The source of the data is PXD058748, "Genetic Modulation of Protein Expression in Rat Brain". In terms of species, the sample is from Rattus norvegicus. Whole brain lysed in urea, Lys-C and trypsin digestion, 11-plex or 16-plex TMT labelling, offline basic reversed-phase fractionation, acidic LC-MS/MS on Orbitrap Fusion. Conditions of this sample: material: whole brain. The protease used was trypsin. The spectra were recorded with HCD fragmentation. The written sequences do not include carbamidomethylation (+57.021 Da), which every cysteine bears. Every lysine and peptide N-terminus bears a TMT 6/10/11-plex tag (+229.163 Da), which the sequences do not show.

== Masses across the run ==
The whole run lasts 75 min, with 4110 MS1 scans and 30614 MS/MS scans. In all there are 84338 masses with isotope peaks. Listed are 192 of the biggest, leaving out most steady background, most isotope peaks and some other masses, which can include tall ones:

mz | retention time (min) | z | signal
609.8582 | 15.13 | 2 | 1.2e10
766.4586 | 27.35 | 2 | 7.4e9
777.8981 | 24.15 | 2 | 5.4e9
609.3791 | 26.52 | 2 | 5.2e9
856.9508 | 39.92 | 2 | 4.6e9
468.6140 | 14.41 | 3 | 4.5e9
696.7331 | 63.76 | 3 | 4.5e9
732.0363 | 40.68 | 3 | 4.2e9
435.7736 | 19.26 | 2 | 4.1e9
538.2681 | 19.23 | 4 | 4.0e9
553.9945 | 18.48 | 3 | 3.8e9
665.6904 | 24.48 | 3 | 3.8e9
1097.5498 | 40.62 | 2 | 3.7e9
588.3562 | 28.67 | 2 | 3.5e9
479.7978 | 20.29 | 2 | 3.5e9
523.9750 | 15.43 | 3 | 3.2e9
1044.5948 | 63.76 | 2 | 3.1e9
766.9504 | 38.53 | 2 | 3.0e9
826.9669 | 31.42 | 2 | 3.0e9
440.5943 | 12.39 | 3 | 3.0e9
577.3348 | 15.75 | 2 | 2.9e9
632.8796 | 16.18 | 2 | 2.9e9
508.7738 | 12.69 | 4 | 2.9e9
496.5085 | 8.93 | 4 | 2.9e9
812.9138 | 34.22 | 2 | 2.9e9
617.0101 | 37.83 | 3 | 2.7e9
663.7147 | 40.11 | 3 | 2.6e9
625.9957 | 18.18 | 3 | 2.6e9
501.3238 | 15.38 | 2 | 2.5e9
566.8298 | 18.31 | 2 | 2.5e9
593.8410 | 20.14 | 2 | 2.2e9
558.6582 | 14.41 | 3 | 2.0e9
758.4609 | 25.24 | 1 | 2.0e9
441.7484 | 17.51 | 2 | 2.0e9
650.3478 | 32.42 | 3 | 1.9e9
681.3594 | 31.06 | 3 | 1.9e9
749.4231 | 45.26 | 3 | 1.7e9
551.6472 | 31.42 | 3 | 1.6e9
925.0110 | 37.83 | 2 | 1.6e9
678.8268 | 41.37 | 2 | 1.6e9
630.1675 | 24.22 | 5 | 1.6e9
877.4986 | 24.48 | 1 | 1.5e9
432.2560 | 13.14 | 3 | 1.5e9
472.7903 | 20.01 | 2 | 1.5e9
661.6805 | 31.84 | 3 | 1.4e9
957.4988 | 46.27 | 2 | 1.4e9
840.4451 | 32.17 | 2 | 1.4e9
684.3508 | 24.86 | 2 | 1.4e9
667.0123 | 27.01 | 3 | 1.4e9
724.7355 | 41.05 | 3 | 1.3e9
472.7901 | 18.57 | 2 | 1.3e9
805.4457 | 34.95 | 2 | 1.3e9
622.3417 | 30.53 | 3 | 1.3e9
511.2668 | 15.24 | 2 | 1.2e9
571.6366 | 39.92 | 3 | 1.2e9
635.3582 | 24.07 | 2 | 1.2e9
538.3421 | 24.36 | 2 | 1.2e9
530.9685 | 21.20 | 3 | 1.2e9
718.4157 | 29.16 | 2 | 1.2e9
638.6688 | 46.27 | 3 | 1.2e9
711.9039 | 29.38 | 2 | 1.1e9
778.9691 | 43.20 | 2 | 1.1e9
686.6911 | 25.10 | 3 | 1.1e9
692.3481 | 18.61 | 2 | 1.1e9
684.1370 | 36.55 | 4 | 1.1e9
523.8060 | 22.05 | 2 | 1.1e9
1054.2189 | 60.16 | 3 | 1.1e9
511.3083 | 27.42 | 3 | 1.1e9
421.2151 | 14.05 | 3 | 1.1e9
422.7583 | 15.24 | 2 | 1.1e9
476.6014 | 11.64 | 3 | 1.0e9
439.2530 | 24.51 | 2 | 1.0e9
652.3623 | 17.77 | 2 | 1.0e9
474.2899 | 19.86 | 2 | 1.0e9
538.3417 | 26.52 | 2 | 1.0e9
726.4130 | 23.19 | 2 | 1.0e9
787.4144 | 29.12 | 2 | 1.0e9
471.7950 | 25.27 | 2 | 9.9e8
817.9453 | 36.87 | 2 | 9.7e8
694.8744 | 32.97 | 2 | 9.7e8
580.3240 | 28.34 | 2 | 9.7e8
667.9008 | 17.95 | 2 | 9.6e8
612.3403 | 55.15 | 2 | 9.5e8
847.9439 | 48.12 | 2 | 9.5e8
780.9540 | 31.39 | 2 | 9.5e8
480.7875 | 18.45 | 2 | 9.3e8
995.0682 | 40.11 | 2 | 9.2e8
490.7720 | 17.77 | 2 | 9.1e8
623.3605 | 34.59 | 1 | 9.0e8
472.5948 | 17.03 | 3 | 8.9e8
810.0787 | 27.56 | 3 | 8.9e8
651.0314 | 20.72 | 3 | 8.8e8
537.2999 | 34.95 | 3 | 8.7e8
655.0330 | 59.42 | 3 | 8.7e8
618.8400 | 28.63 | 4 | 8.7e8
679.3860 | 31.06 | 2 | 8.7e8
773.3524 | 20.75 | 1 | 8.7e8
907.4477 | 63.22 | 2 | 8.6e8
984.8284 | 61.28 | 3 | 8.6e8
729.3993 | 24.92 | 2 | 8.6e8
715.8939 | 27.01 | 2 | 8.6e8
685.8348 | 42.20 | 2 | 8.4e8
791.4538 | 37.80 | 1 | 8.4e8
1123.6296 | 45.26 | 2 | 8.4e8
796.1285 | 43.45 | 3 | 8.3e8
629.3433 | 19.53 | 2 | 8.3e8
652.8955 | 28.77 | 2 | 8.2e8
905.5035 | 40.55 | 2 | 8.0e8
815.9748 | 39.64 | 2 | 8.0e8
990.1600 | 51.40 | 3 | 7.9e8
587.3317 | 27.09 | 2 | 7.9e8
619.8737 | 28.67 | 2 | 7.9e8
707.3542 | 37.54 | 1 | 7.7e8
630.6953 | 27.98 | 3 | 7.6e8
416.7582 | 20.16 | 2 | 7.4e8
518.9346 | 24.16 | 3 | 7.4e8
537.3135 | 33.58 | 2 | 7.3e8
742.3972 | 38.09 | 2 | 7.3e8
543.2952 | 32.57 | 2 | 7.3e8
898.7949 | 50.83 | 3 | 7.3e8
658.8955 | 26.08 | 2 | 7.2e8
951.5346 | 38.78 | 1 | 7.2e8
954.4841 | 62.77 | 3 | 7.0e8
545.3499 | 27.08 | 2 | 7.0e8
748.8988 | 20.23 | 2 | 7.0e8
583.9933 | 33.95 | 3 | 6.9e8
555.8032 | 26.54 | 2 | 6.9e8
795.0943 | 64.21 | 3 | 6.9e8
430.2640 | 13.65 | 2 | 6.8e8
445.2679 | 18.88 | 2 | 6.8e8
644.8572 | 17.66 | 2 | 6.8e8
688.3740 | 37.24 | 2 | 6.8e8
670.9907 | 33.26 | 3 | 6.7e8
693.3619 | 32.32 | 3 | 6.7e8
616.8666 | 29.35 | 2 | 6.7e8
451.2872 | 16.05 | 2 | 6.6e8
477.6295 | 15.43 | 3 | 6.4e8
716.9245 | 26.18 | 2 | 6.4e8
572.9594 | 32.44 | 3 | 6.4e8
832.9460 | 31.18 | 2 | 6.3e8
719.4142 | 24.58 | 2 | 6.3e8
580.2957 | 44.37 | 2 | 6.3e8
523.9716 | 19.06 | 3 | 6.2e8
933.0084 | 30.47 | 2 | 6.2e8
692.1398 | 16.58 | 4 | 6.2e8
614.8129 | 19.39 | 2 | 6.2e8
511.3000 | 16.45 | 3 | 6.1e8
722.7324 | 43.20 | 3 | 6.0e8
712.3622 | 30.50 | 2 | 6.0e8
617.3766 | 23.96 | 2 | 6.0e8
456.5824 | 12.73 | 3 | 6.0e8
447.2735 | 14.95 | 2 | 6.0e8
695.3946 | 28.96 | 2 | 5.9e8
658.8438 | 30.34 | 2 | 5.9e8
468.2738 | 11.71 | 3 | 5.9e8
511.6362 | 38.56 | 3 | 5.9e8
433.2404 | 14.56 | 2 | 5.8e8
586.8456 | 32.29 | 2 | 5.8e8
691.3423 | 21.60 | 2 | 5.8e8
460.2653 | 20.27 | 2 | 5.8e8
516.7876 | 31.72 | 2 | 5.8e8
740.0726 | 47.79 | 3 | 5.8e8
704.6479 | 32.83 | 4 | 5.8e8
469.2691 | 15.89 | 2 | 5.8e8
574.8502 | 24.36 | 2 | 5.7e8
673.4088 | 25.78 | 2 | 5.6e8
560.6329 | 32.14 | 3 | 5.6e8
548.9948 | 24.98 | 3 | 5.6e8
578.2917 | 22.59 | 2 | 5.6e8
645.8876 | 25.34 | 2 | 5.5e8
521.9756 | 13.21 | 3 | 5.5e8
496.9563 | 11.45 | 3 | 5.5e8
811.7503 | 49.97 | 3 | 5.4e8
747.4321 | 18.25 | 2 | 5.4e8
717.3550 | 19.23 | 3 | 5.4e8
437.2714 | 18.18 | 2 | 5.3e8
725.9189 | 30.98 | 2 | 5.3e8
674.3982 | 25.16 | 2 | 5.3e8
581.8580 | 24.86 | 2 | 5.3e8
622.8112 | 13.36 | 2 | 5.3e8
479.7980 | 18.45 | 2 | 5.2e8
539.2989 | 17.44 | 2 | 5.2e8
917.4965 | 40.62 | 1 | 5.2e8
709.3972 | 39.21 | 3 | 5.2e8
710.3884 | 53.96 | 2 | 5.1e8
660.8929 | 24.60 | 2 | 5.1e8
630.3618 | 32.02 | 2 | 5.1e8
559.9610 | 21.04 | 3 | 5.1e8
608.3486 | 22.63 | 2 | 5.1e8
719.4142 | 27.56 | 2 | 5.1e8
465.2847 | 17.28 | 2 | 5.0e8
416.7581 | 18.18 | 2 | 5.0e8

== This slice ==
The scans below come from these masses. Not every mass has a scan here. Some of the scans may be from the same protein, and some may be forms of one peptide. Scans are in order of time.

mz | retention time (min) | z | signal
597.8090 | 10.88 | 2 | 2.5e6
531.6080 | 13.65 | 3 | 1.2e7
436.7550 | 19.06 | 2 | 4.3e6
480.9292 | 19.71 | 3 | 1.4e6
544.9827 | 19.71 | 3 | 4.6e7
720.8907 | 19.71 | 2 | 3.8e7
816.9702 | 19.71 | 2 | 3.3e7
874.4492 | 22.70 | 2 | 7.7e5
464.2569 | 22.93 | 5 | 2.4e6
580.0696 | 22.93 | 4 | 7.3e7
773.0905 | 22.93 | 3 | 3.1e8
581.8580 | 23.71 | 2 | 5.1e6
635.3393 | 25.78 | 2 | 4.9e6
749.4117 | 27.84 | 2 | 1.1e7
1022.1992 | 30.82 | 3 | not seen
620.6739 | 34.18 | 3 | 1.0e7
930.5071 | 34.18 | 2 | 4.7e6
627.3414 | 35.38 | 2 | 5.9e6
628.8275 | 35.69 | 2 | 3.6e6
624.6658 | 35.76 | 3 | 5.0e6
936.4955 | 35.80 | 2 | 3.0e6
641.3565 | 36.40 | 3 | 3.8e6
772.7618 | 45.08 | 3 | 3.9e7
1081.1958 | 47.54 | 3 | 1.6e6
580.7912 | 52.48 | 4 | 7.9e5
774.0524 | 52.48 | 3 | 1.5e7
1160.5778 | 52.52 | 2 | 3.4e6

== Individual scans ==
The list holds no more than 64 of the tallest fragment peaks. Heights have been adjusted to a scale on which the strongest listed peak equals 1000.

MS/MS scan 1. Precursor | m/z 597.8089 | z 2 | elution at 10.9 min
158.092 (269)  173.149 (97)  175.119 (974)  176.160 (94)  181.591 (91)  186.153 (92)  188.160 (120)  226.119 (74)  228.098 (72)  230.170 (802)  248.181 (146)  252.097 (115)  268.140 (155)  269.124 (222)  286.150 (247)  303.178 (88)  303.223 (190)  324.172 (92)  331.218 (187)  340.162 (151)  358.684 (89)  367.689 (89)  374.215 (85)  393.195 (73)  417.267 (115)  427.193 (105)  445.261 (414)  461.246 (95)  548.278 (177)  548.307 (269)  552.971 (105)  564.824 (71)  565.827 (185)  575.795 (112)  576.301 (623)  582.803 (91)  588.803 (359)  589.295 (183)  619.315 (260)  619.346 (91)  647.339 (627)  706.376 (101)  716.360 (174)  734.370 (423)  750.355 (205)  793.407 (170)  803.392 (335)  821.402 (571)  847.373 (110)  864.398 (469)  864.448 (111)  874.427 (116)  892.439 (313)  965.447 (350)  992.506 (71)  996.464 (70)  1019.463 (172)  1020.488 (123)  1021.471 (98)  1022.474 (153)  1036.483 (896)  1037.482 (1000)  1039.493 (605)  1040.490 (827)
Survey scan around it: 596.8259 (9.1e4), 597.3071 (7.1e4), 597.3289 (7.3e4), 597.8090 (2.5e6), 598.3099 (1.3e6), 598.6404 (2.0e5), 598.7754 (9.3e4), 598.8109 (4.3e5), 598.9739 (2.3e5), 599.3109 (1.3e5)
Proposed sequence: TNMASSAQR
Conf.: confident
Protein: Centrin 2 (Cetn2, G3V9W0)
Peaks accounted for:
y1-NH3 158.09
y1 175.12
cleaved tag 230.17
y2-NH3 286.15
y2 303.18
a1 303.22
b1 331.22
y3 374.22
a2 417.27
b2 445.26
y4 461.25
y5 548.28
a3 548.31
b3 576.30
parent-H2O++ 588.80
parent-NH3++ 589.30
y6 619.32
a4 619.35
b4 647.34
a5 706.38
b5-H2O 716.36
b5 734.37
y7 750.36
a6 793.41
b6-H2O 803.39
b6 821.40
y8-NH3 847.37
y8 864.40
a7 864.45
b7-H2O 874.43
b7 892.44

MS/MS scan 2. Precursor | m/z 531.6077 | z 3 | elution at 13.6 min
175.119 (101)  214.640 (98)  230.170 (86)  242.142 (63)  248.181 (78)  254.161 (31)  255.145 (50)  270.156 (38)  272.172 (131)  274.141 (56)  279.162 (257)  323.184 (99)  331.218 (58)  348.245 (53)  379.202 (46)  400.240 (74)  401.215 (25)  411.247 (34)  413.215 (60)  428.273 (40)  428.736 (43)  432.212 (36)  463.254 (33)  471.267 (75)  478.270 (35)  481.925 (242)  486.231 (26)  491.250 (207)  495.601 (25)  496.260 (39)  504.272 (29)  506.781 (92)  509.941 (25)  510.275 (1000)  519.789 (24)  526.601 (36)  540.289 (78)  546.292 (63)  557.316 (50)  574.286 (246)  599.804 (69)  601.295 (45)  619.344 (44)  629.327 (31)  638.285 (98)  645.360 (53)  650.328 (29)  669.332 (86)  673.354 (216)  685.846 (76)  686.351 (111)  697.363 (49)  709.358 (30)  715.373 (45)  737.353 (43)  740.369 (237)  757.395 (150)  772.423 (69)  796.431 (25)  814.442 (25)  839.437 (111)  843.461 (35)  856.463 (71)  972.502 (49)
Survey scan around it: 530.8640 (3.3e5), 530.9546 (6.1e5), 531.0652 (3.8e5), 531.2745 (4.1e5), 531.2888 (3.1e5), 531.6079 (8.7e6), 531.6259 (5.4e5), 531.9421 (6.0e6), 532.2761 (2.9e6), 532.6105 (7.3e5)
Proposed sequence: TCM[+15.9949]VVAEERPR
Conf.: confident
Protein: Disco-interacting protein 2 homolog A (Dip2a, F1LZ43)
Peaks accounted for:
y1 175.12
y3++ 214.64
cleaved tag 230.17
y2-H2O 254.16
y2-NH3 255.15
y4-H2O++ 270.16
y2 272.17
y4++ 279.16
b1 331.22
y6++ 379.20
y3-NH3 411.25
y3 428.27
y7++ 428.74
a2 463.25
y8++ 478.27
AEER internal 486.23
b2 491.25
parent-CH4SO+++ 510.28
y4-NH3 540.29
y4 557.32
b3-CH4SO 574.29
b3 638.29
y5-NH3 669.33
b4-CH4SO 673.35
a4 709.36
b4 737.35
y6-NH3 740.37
y6 757.40
b5-CH4SO 772.42
y7-NH3 839.44
b6-CH4SO 843.46
y7 856.46
b7-CH4SO 972.50

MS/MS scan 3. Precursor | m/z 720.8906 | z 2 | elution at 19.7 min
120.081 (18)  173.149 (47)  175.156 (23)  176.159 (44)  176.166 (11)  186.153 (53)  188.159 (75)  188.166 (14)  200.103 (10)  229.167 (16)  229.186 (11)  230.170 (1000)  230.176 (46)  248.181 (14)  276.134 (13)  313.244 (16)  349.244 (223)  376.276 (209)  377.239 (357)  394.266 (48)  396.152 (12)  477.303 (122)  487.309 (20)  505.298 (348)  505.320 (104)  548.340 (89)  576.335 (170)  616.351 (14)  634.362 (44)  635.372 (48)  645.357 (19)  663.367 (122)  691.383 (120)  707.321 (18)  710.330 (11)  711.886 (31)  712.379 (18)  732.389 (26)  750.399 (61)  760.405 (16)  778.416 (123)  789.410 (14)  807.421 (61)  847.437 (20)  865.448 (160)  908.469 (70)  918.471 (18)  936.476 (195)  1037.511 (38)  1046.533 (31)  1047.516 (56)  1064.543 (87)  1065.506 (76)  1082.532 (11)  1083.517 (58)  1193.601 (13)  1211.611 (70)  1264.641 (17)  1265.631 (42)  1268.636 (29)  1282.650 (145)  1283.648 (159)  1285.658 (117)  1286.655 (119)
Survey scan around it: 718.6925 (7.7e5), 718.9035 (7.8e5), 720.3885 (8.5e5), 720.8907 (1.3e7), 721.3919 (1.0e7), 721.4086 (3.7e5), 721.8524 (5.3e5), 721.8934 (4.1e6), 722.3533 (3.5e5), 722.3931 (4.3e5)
Proposed sequence: FQASSGEEK
Conf.: confident
Protein: Pleckstrin homology domain containing O2 (Plekho2, D3Z9K4)
Peaks accounted for:
Imm-F 120.08
QA internal 200.10
cleaved tag 230.17
a1 349.24
y1 376.28
b1 377.24
a2 477.30
y2-H2O 487.31
b2 505.30
y2 505.32
a3 548.34
b3 576.34
y3-H2O 616.35
y3 634.36
a4 635.37
b4-H2O 645.36
b4 663.37
y4 691.38
parent-H2O++ 711.89
parent-NH3++ 712.38
b5-H2O 732.39
b5 750.40
y5-H2O 760.41
y5 778.42
b6-H2O 789.41
b6 807.42
y6-H2O 847.44
y6 865.45
y7-H2O 918.47
a8 1037.51
y8-H2O 1046.53
y8-NH3 1047.52
y8 1064.54
b8 1065.51

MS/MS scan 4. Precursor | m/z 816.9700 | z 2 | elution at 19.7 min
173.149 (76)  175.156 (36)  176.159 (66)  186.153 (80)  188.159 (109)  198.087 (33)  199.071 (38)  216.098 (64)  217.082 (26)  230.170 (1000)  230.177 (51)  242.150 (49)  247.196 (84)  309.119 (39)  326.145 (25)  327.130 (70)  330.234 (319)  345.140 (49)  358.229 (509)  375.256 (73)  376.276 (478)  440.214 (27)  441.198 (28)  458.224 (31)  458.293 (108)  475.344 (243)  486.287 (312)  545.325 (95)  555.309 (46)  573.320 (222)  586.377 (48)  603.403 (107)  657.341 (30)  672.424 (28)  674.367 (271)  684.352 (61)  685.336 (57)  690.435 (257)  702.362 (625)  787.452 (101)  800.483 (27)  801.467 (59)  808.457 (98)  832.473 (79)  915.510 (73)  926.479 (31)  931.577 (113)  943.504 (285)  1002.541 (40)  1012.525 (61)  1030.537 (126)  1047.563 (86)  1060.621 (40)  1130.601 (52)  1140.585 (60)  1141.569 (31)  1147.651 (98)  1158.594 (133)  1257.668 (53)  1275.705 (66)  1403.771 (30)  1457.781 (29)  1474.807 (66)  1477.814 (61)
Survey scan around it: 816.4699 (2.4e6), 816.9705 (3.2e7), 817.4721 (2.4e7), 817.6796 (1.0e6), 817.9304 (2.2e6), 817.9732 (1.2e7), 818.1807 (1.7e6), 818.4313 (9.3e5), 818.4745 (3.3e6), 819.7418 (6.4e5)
Proposed sequence: QQSELQSQVK
Conf.: confident
Protein: Lasp-2 (Nebl, A6JM82)
Peaks accounted for:
QS-H2O internal 198.09
SE-H2O internal 199.07
QS internal 216.10
SE internal 217.08
cleaved tag 230.17
LQ internal 242.15
QSE-H2O internal 327.13
a1 330.23
QSE internal 345.14
b1 358.23
y1 376.28
QSEL internal 458.22
a2 458.29
y2 475.34
b2 486.29
a3 545.33
b3-H2O 555.31
b3 573.32
y3-NH3 586.38
y3 603.40
y4-H2O 672.42
a4 674.37
b4-H2O 684.35
b4-NH3 685.34
y4 690.44
b4 702.36
y5-H2O 800.48
y5-NH3 801.47
parent-NH3++ 808.46
a6 915.51
b6-NH3 926.48
y6 931.58
b6 943.50
a7 1002.54
b7-H2O 1012.53
b7 1030.54
y7 1060.62
a8 1130.60
b8-H2O 1140.59
b8-NH3 1141.57
y8 1147.65
b8 1158.59
b9 1257.67
y9 1275.71

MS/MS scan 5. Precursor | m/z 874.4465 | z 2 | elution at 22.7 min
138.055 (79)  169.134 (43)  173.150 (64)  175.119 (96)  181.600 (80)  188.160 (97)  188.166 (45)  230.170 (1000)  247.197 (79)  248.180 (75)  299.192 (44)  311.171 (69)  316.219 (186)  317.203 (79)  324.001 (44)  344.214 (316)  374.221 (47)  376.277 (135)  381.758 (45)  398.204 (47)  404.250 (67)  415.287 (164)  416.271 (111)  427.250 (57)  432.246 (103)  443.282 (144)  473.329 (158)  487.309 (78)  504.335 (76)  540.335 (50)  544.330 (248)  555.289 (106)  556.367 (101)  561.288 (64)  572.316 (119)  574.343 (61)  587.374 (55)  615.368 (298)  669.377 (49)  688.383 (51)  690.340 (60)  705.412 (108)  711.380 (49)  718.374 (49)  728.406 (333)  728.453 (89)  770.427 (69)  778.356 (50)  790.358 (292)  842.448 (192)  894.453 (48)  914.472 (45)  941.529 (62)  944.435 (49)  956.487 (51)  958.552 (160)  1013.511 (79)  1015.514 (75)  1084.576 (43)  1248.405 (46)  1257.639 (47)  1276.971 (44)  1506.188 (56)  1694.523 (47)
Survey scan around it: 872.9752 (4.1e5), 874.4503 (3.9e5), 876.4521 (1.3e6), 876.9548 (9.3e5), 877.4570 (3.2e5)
Proposed sequence: NM[+15.9949]LETADGVPVNSR
Conf.: confident
Protein: Disco-interacting protein 2 homolog A (Dip2a, F1LZ43)
Peaks accounted for:
y1 175.12
cleaved tag 230.17
a1 316.22
b1 344.21
b2-CH4SO 427.25
b3-CH4SO 540.34
y5-NH3 555.29
y5 572.32
b4-CH4SO 669.38
y7-NH3 711.38
y7 728.41
b5-CH4SO 770.43
parent-CH4SO++ 842.45
y9 914.47
b7-CH4SO 956.49
b8-CH4SO 1013.51
y10 1015.51
y12 1257.64

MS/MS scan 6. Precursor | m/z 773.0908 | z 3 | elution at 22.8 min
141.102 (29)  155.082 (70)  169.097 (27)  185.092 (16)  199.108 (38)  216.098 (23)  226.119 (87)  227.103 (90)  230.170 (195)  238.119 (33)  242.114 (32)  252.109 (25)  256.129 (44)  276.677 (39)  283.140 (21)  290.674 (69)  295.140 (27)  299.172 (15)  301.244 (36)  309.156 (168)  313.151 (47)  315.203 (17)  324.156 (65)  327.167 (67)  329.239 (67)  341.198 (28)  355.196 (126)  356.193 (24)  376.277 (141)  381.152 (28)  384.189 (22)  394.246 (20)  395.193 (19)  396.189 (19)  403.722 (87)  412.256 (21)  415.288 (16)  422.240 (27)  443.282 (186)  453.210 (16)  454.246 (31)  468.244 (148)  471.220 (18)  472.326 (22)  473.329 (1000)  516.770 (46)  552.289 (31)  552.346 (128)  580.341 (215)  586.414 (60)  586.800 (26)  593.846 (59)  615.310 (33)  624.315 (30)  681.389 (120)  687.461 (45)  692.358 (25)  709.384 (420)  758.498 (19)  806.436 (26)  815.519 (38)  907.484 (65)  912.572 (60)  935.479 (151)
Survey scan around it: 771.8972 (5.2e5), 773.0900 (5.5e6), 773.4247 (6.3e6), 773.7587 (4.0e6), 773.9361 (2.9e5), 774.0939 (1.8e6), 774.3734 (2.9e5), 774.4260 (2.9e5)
Proposed sequence: VNHEPEPASGASPGATIPK
Conf.: confident
Protein: Myc box-dependent-interacting protein 1 (Bin1, O08839)
Peaks accounted for:
PA-CO internal 141.10
PG internal 155.08
PA internal 169.10
SP internal 185.09
EP-CO internal 199.11
ASG internal 216.10
PGA internal 226.12
EP internal 227.10
cleaved tag 230.17
PAS-H2O internal 238.12
SPG internal 242.11
NH internal 252.11
PAS internal 256.13
b3++ 290.67
a1 301.24
PASG internal 313.15
PEP internal 324.16
PGAT internal 327.17
b1 329.24
b4++ 355.20
y1 376.28
NHE internal 381.15
PASGA internal 384.19
PEPA internal 395.19
b5++ 403.72
a2 415.29
b2 443.28
b6++ 468.24
PASGAS internal 471.22
y2 473.33
b7++ 516.77
b8++ 552.29
a3 552.35
b3 580.34
y3 586.41
b9-H2O++ 586.80
b10-H2O++ 615.31
b10++ 624.32
a4 681.39
y4 687.46
b4-NH3 692.36
b4 709.38
y5 758.50
b5 806.44
y6 815.52
a6 907.48
y7 912.57
b6 935.48

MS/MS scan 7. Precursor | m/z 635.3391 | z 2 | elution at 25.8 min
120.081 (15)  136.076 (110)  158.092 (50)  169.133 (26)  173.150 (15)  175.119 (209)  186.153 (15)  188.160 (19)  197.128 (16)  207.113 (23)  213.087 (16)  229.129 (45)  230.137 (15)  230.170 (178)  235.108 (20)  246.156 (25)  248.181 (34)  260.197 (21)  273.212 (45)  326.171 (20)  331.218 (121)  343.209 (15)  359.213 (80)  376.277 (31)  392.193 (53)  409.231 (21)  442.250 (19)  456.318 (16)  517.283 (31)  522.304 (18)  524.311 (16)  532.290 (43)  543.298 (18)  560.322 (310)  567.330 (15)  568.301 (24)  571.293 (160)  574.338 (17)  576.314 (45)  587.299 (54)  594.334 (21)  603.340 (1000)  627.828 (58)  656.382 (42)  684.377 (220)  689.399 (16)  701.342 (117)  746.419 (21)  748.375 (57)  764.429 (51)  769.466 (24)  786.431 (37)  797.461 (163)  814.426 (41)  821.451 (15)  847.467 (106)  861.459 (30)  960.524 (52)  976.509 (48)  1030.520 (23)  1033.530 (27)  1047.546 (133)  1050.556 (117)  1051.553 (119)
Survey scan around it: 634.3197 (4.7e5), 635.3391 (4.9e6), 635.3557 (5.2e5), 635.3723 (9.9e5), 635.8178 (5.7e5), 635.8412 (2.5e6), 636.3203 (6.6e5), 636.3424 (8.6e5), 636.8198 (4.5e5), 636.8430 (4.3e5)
Proposed sequence: EM[+15.9949]ELIYAR
Conf.: confident
Protein: Major vault protein (Mvp, A6I9J8)
Peaks accounted for:
Imm-Y 136.08
y1-NH3 158.09
y1 175.12
y2-NH3 229.13
cleaved tag 230.17
y2 246.16
a1 331.22
b1 359.21
y3-NH3 392.19
b2-CH4SO 442.25
y4 522.30
b3-CH4SO 571.29
parent-CH4SO++ 603.34
b4-CH4SO 684.38
y6-H2O 746.42
b4 748.38
y6 764.43
b5-CH4SO 797.46
y7-CH4SO 847.47
b5 861.46
b6-CH4SO 960.52

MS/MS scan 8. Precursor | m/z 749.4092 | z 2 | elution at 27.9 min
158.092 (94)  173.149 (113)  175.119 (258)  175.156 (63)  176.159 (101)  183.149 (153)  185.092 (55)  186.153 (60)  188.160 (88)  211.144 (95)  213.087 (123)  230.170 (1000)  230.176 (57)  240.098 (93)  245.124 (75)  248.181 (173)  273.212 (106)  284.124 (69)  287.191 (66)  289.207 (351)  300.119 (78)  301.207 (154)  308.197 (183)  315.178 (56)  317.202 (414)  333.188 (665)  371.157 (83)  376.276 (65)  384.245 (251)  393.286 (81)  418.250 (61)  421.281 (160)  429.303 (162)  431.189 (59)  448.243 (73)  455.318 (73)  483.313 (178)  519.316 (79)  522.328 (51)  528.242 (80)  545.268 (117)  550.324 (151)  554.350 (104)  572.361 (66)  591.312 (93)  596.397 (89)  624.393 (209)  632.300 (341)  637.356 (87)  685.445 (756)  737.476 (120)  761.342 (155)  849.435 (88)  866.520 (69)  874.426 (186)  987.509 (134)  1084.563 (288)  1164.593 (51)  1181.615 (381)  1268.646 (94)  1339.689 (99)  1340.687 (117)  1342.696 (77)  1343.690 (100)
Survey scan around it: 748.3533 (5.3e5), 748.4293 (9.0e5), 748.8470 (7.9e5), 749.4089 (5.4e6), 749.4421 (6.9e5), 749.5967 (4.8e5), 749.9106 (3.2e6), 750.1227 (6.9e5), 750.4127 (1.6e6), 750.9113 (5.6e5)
Proposed sequence: SPPLLESPDASR
Conf.: confident
Protein: Sorting nexin-17 (Snx17, Q6AYS6)
Peaks accounted for:
y1-NH3 158.09
y1 175.12
PL-CO internal 183.15
SP internal 185.09
PL internal 211.14
PD internal 213.09
cleaved tag 230.17
y2-NH3 245.12
PDA internal 284.12
a1 289.21
SPD internal 300.12
PPL internal 308.20
y3-H2O 315.18
b1 317.20
y3 333.19
SPDA internal 371.16
PPLL internal 421.28
y4-NH3 431.19
a3 483.31
y5-NH3 528.24
y5 545.27
PPLLE internal 550.32
y11++ 591.31
a4 596.40
b4 624.39
y6 632.30
PPLLES internal 637.36
b5 737.48
y7 761.34
b6 866.52
y8 874.43
y9 987.51
y10 1084.56
y11-NH3 1164.59
y11 1181.62

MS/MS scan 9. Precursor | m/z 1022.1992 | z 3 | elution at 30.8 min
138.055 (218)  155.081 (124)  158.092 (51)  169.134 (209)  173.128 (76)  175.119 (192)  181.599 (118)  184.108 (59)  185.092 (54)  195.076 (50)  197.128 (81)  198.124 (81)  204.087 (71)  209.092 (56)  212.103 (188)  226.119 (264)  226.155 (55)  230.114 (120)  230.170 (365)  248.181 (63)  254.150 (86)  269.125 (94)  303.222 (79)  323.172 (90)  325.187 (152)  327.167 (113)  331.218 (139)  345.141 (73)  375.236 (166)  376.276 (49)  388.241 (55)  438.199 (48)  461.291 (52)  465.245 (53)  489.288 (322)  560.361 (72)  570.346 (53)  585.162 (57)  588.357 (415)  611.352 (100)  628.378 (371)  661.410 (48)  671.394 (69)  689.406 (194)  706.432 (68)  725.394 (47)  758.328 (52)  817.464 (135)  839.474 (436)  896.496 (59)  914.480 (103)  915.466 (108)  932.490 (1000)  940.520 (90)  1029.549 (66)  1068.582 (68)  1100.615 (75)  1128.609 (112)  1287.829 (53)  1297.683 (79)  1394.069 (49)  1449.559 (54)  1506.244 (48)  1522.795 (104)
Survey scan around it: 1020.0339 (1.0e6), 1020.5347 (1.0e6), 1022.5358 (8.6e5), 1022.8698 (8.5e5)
Proposed sequence: TGTVTQDPVQASQPQTQQTPNPGVSLR
Conf.: confident
Protein: Katanin p80 WD40 repeat-containing subunit B1 (Katnb1, A0A0G2JX20)
Peaks accounted for:
PG internal 155.08
y1-NH3 158.09
PV-CO internal 169.13
y1 175.12
PN-CO internal 184.11
PV internal 197.13
QP-CO internal 198.12
PN internal 212.10
QP internal 226.12
TQ internal 230.11
cleaved tag 230.17
PGV internal 254.15
NPG internal 269.13
a1 303.22
PVQ internal 325.19
PQT internal 327.17
b1 331.22
TQD internal 345.14
y3 375.24
b2 388.24
a3 461.29
PNPGV internal 465.25
b3 489.29
a4 560.36
b4-H2O 570.35
b4 588.36
y6-NH3 611.35
y6 628.38
a5 661.41
b5-H2O 671.39
b5 689.41
y7-NH3 725.39
b6 817.46
y8 839.47
b7-H2O 914.48
b7-NH3 915.47
b7 932.49
y9 940.52
b8 1029.55
y10 1068.58
a9 1100.62
b9 1128.61
y12 1297.68
y14 1522.80

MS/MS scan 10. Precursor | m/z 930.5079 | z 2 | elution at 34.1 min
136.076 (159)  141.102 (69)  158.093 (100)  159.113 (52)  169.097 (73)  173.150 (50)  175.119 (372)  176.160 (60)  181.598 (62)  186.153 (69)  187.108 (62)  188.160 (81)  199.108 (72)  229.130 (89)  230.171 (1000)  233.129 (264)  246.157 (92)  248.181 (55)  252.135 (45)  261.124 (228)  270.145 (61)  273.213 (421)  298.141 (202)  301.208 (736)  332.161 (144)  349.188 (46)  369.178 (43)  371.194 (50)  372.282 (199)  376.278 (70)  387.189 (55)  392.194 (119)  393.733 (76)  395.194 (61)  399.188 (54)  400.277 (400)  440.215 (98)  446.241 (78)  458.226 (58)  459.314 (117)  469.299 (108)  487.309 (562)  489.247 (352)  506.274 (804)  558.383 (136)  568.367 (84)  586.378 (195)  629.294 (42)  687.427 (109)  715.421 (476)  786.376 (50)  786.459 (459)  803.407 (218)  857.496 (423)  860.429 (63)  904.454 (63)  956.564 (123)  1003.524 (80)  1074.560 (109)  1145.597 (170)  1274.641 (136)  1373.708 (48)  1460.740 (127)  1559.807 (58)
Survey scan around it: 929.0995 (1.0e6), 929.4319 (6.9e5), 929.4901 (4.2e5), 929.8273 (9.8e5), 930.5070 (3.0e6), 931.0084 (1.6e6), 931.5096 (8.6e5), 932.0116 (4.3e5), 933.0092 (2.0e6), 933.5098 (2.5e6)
Proposed sequence: AVSVEAAVTPAEPYAR
Conf.: confident
Protein: Transmembrane protein 132A (Tmem132a, Q80WF4)
Peaks accounted for:
Imm-Y 136.08
PA-CO internal 141.10
y1-NH3 158.09
VS-CO internal 159.11
PA internal 169.10
y1 175.12
VS internal 187.11
TP internal 199.11
y2-NH3 229.13
cleaved tag 230.17
PY-CO internal 233.13
y2 246.16
TPA-H2O internal 252.14
PY internal 261.12
TPA internal 270.15
a1 273.21
PAE internal 298.14
b1 301.21
PYA internal 332.16
VEAA internal 371.19
a2 372.28
SVEA internal 387.19
y3-NH3 392.19
PAEP internal 395.19
TPAE internal 399.19
b2 400.28
a3 459.31
b3-H2O 469.30
b3 487.31
y4-NH3 489.25
y4 506.27
a4 558.38
b4-H2O 568.37
b4 586.38
PAEPYA internal 629.29
a5 687.43
b5 715.42
y7-NH3 786.38
b6 786.46
y7 803.41
b7 857.50
y8 904.45
b8 956.56
y9 1003.52
y10 1074.56
y11 1145.60
y12 1274.64
y13 1373.71
y14 1460.74
y15 1559.81

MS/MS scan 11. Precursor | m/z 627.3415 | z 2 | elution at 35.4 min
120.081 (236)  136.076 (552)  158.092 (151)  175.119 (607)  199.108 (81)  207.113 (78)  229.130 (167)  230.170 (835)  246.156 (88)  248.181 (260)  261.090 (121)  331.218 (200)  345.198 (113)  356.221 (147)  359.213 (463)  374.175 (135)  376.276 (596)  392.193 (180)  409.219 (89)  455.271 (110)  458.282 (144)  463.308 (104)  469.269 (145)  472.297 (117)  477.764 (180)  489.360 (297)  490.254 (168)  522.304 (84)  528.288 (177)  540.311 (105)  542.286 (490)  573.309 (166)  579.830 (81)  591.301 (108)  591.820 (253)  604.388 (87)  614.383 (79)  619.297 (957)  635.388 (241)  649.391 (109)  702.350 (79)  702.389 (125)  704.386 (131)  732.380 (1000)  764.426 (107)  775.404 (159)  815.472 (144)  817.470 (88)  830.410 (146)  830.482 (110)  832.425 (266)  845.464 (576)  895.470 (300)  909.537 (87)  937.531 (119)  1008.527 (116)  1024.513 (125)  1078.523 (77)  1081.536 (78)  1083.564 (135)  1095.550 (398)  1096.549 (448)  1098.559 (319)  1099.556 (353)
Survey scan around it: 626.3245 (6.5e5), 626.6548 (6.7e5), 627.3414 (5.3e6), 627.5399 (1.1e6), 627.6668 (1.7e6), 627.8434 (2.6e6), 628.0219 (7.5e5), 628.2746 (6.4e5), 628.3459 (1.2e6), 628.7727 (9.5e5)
Relative to scan 7, this peptide measures about 16.00 Da lighter. Shared peaks include scan 7's b1, y1, y2, y4 and y6. Shifted by that mass: scan 7's b4 to 732.38, b5 to 845.46.
Proposed sequence: EMELIYAR
Conf.: confident
Protein: Major vault protein (Mvp, A6I9J8)
Peaks accounted for:
Imm-Y 136.08
y1-NH3 158.09
y1 175.12
y2-NH3 229.13
cleaved tag 230.17
y2 246.16
ME internal 261.09
a1 331.22
b1 359.21
MEL internal 374.18
y3-NH3 392.19
y3 409.22
b2 490.25
y4 522.30
a3 591.30
b3 619.30
y5 635.39
a4 704.39
b4 732.38
y6 764.43
a5 817.47
b5 845.46
y7 895.47
b6 1008.53
Probably mixed in: RVEPPELPEDLK, 3+, precursor 627.37. Ions: y1 376.28, y2 489.36, y3 604.39, b3 614.38, y5 830.48, b6 937.53

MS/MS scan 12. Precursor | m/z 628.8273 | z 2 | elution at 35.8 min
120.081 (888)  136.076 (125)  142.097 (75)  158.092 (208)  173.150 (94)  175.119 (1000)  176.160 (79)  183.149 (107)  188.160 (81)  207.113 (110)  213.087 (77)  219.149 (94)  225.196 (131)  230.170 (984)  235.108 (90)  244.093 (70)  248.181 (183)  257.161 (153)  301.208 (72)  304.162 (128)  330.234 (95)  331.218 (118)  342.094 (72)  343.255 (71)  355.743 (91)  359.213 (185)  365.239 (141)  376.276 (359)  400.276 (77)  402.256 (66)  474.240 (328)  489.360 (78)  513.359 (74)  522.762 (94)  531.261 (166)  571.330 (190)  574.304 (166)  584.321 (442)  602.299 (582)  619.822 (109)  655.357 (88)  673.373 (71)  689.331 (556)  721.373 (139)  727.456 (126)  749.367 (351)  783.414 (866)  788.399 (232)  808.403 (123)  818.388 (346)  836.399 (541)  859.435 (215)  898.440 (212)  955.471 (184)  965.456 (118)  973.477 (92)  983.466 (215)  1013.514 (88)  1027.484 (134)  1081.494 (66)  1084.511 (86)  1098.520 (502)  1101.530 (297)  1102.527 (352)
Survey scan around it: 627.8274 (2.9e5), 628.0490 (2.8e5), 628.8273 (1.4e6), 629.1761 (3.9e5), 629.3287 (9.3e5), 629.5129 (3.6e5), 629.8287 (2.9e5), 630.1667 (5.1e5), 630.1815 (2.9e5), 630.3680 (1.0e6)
Proposed sequence: EDGAFSFVR
Conf.: confident
Protein: Sorting nexin-17 (Snx17, Q6AYS6)
Peaks accounted for:
Imm-F 120.08
y1-NH3 158.09
y1 175.12
FS-CO internal 207.11
cleaved tag 230.17
FS internal 235.11
DGA internal 244.09
y2-NH3 257.16
a1 331.22
b1 359.21
b2 474.24
b3 531.26
a4 574.30
b4 602.30
parent-H2O++ 619.82
y5 655.36
a5 721.37
b5 749.37
y7 783.41
a6 808.40
b6-H2O 818.39
b6 836.40
y8 898.44
a7 955.47
b7-H2O 965.46
b7 983.47

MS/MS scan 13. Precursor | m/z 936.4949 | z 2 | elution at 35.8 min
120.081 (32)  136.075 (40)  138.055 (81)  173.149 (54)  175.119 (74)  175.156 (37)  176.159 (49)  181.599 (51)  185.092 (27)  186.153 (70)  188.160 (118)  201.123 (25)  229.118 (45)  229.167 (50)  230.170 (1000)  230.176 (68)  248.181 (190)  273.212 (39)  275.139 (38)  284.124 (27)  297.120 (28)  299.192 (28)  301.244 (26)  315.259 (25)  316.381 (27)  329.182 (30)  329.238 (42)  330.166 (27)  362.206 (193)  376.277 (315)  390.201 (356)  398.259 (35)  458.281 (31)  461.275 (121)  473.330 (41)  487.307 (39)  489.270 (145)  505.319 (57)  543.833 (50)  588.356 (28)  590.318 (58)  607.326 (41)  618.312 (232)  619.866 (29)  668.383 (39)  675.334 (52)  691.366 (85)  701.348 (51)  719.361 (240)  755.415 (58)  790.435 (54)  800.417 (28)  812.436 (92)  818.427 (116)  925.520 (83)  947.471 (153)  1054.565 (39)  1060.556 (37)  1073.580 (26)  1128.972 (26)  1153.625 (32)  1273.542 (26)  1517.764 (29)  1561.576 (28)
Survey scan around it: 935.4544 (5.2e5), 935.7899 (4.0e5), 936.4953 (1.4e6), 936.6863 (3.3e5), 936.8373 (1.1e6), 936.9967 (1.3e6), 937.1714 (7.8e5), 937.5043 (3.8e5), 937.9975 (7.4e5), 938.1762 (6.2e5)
Proposed sequence: CVETVELGSYEK
Conf.: confident
Protein: Pleckstrin homology domain containing O2 (Plekho2, D3Z9K4)
Peaks accounted for:
Imm-Y 136.08
TV internal 201.12
VE internal 229.12
cleaved tag 230.17
VET internal 330.17
a1 362.21
y1 376.28
b1 390.20
a2 461.28
y2-H2O 487.31
b2 489.27
y2 505.32
a3 590.32
b3 618.31
y3 668.38
a4 691.37
b4-H2O 701.35
b4 719.36
y4 755.42
a5 790.44
b5-H2O 800.42
y5 812.44
b5 818.43
y6 925.52
b6 947.47
y7 1054.57
b7 1060.56
y8 1153.63

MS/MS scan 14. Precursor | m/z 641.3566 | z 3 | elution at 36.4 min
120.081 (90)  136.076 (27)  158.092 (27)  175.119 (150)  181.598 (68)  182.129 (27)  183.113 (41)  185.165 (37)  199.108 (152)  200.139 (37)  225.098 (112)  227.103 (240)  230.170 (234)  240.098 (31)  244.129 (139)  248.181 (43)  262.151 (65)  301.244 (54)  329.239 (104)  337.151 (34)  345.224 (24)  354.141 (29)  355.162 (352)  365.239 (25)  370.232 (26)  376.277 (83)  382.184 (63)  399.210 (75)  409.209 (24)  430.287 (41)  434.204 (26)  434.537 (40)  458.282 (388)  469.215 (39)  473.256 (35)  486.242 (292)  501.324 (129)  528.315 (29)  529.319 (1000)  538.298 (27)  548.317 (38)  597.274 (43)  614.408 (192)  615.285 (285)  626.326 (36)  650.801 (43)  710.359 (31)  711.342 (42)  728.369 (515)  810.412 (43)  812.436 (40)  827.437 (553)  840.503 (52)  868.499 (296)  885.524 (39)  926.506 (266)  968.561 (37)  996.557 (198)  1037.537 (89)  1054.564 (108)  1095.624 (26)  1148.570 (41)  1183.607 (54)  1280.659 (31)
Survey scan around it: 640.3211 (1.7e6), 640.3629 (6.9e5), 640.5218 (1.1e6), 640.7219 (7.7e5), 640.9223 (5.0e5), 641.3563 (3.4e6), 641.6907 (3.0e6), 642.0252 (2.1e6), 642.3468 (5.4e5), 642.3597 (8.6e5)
Proposed sequence: VEALPEQVVLESHSR
Conf.: confident
Protein: Nucleus accumbens-associated protein 1 (Nacc1, O35260)
Peaks accounted for:
y1-NH3 158.09
y1 175.12
PE-CO internal 199.11
SH internal 225.10
PE internal 227.10
cleaved tag 230.17
y2 262.15
a1 301.24
b1 329.24
PEQ-H2O internal 337.15
ESH internal 354.14
PEQ internal 355.16
y3-NH3 382.18
y3 399.21
a2 430.29
b2 458.28
y4-NH3 469.22
y4 486.24
a3 501.32
b3 529.32
y5-H2O 597.27
y5 615.29
y6-H2O 710.36
y6-NH3 711.34
y6 728.37
y7-NH3 810.41
y7 827.44
a6 840.50
b6 868.50
y8 926.51
a7 968.56
b7 996.56
y9-NH3 1037.54
y9 1054.56
b8 1095.62
y10 1183.61
y11 1280.66

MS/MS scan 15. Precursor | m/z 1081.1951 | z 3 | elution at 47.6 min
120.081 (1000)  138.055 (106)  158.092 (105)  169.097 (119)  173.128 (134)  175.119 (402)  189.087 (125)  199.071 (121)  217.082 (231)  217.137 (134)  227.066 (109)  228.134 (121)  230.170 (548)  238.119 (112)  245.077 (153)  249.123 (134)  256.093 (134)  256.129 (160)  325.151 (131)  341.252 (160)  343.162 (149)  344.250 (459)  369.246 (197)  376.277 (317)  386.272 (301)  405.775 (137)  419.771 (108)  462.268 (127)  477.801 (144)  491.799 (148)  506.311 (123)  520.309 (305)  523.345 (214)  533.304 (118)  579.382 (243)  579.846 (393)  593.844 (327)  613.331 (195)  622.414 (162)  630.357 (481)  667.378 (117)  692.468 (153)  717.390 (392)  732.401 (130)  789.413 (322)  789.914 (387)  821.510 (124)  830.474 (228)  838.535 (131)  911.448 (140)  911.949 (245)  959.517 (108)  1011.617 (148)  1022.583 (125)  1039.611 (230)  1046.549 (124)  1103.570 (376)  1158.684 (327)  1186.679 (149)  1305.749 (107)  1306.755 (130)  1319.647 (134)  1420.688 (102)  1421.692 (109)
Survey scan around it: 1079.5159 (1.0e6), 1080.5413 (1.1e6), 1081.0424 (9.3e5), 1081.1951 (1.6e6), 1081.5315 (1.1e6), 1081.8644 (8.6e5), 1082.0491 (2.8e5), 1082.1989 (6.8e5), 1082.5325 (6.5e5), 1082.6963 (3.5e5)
Proposed sequence: RPLLEGSGFFEDEDTSEGSELSPASSLR
Conf.: confident
Protein: Pecanex-like protein (Pcnx3, D3ZSQ1)
Peaks accounted for:
Imm-F 120.08
y1-NH3 158.09
PA internal 169.10
y1 175.12
TS internal 189.09
DT-H2O internal 199.07
DT internal 217.08
ED-H2O internal 227.07
cleaved tag 230.17
SPA-H2O internal 238.12
ED internal 245.08
SPA internal 256.13
SPAS internal 343.16
b1 386.27
b5++ 419.77
y4 462.27
b7++ 491.80
b8++ 520.31
y5 533.30
b3-NH3 579.38
b9++ 593.84
y6-NH3 613.33
y6 630.36
b10++ 667.38
b4-NH3 692.47
y7 717.39
b12++ 789.41
b12++ iso1 789.91
b5-NH3 821.51
y8 830.47
b5 838.54
b14++ 911.45
b14++ iso1 911.95
y9 959.52
a8 1011.62
b8-NH3 1022.58
b8 1039.61
y10 1046.55
y11 1103.57
a9 1158.68
b9 1186.68
y13 1319.65
y14 1420.69
y14 iso1 1421.69

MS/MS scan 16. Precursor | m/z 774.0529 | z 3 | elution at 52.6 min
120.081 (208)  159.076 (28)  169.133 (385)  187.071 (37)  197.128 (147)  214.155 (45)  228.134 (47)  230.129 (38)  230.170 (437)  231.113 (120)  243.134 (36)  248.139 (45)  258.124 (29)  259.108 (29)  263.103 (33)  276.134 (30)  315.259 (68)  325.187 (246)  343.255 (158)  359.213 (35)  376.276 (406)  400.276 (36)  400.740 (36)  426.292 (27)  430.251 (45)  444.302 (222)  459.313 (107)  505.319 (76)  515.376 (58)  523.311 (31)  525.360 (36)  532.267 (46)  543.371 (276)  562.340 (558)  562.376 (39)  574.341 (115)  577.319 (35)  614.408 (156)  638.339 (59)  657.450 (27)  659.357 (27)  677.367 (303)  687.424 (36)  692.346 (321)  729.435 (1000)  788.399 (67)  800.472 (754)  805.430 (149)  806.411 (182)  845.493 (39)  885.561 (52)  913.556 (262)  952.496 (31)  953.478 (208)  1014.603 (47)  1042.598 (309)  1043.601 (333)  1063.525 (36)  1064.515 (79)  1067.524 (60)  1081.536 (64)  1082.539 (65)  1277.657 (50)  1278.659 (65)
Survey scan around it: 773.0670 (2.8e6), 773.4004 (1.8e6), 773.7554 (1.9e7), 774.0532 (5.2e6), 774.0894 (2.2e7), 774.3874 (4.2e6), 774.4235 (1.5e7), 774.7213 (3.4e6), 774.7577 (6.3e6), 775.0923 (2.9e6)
Proposed sequence: EAFDLFDADGTGTIDM[+15.9949]K
Conf.: confident
Protein: Centrin 2 (Cetn2, G3V9W0)
Peaks accounted for:
Imm-F 120.08
cleaved tag 230.17
b1 359.21
y1 376.28
b2 430.25
y2-CH4SO 459.31
y2 523.31
y3-CH4SO 574.34
b3 577.32
y3 638.34
y4-CH4SO 687.42
b4 692.35
b5 805.43
y6-CH4SO 845.49
b6 952.50
b7 1067.52
Probably mixed in: LTVADALEPVQFEDGEK, 3+, precursor 773.76. Ions: b2 444.30, y2 505.32, b3 543.37, y3 562.34, b4 614.41, y4 677.37, b5 729.44, b6 800.47, y5 806.41, b7 913.56, y6 953.48, b8 1042.60, y7 1081.54, y9 1277.66

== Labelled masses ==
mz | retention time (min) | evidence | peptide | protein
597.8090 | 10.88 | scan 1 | TNMASSAQR | Cetn2
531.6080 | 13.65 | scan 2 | TCM[+15.9949]VVAEERPR | Dip2a
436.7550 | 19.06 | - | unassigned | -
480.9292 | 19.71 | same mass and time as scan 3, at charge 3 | FQASSGEEK | Plekho2
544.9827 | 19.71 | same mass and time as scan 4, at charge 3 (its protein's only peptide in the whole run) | QQSELQSQVK | Nebl (rests on one peptide)
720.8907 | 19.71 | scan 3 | FQASSGEEK | Plekho2
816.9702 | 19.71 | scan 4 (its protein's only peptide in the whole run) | QQSELQSQVK | Nebl (rests on one peptide)
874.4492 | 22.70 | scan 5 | NM[+15.9949]LETADGVPVNSR | Dip2a
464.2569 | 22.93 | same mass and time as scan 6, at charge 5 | VNHEPEPASGASPGATIPK | Bin1
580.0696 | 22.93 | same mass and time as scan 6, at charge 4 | VNHEPEPASGASPGATIPK | Bin1
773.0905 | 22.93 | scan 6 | VNHEPEPASGASPGATIPK | Bin1
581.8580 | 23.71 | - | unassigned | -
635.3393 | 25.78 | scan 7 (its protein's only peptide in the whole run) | EM[+15.9949]ELIYAR | Mvp (rests on one peptide)
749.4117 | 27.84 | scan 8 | SPPLLESPDASR | Snx17
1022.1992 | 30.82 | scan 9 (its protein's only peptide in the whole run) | TGTVTQDPVQASQPQTQQTPNPGVSLR | Katnb1 (rests on one peptide)
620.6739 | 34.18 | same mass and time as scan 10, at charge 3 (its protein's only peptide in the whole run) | AVSVEAAVTPAEPYAR | Tmem132a (rests on one peptide)
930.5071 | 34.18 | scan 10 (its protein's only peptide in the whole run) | AVSVEAAVTPAEPYAR | Tmem132a (rests on one peptide)
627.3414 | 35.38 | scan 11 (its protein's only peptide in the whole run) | EMELIYAR | Mvp (rests on one peptide)
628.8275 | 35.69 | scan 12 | EDGAFSFVR | Snx17
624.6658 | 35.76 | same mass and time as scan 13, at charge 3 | CVETVELGSYEK | Plekho2
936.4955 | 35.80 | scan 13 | CVETVELGSYEK | Plekho2
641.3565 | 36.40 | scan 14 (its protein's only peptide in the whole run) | VEALPEQVVLESHSR | Nacc1 (rests on one peptide)
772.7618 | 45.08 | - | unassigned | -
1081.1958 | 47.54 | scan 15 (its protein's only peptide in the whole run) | RPLLEGSGFFEDEDTSEGSELSPASSLR | Pcnx3 (rests on one peptide)
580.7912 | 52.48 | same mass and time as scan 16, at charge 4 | EAFDLFDADGTGTIDM[+15.9949]K | Cetn2
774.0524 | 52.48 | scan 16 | EAFDLFDADGTGTIDM[+15.9949]K | Cetn2
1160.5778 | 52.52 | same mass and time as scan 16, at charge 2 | EAFDLFDADGTGTIDM[+15.9949]K | Cetn2

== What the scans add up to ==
- Scans 1 and 16: 2 peptides of Centrin 2 (Cetn2, G3V9W0). These scans cover residues 171-179 and 198-214 of its 335 residues.
- Scans 2 and 5: 2 peptides of Disco-interacting protein 2 homolog A (Dip2a, F1LZ43). These scans cover residues 245-258 and 1267-1277 of its 1571 residues.
- Scans 3 and 13: 2 peptides of Pleckstrin homology domain containing O2 (Plekho2, D3Z9K4). These scans cover residues 59-70 and 99-107 of its 494 residues.
- Scans 8 and 12: 2 peptides of Sorting nexin-17 (Snx17, Q6AYS6). These scans cover residues 169-177 and 415-426 of its 470 residues.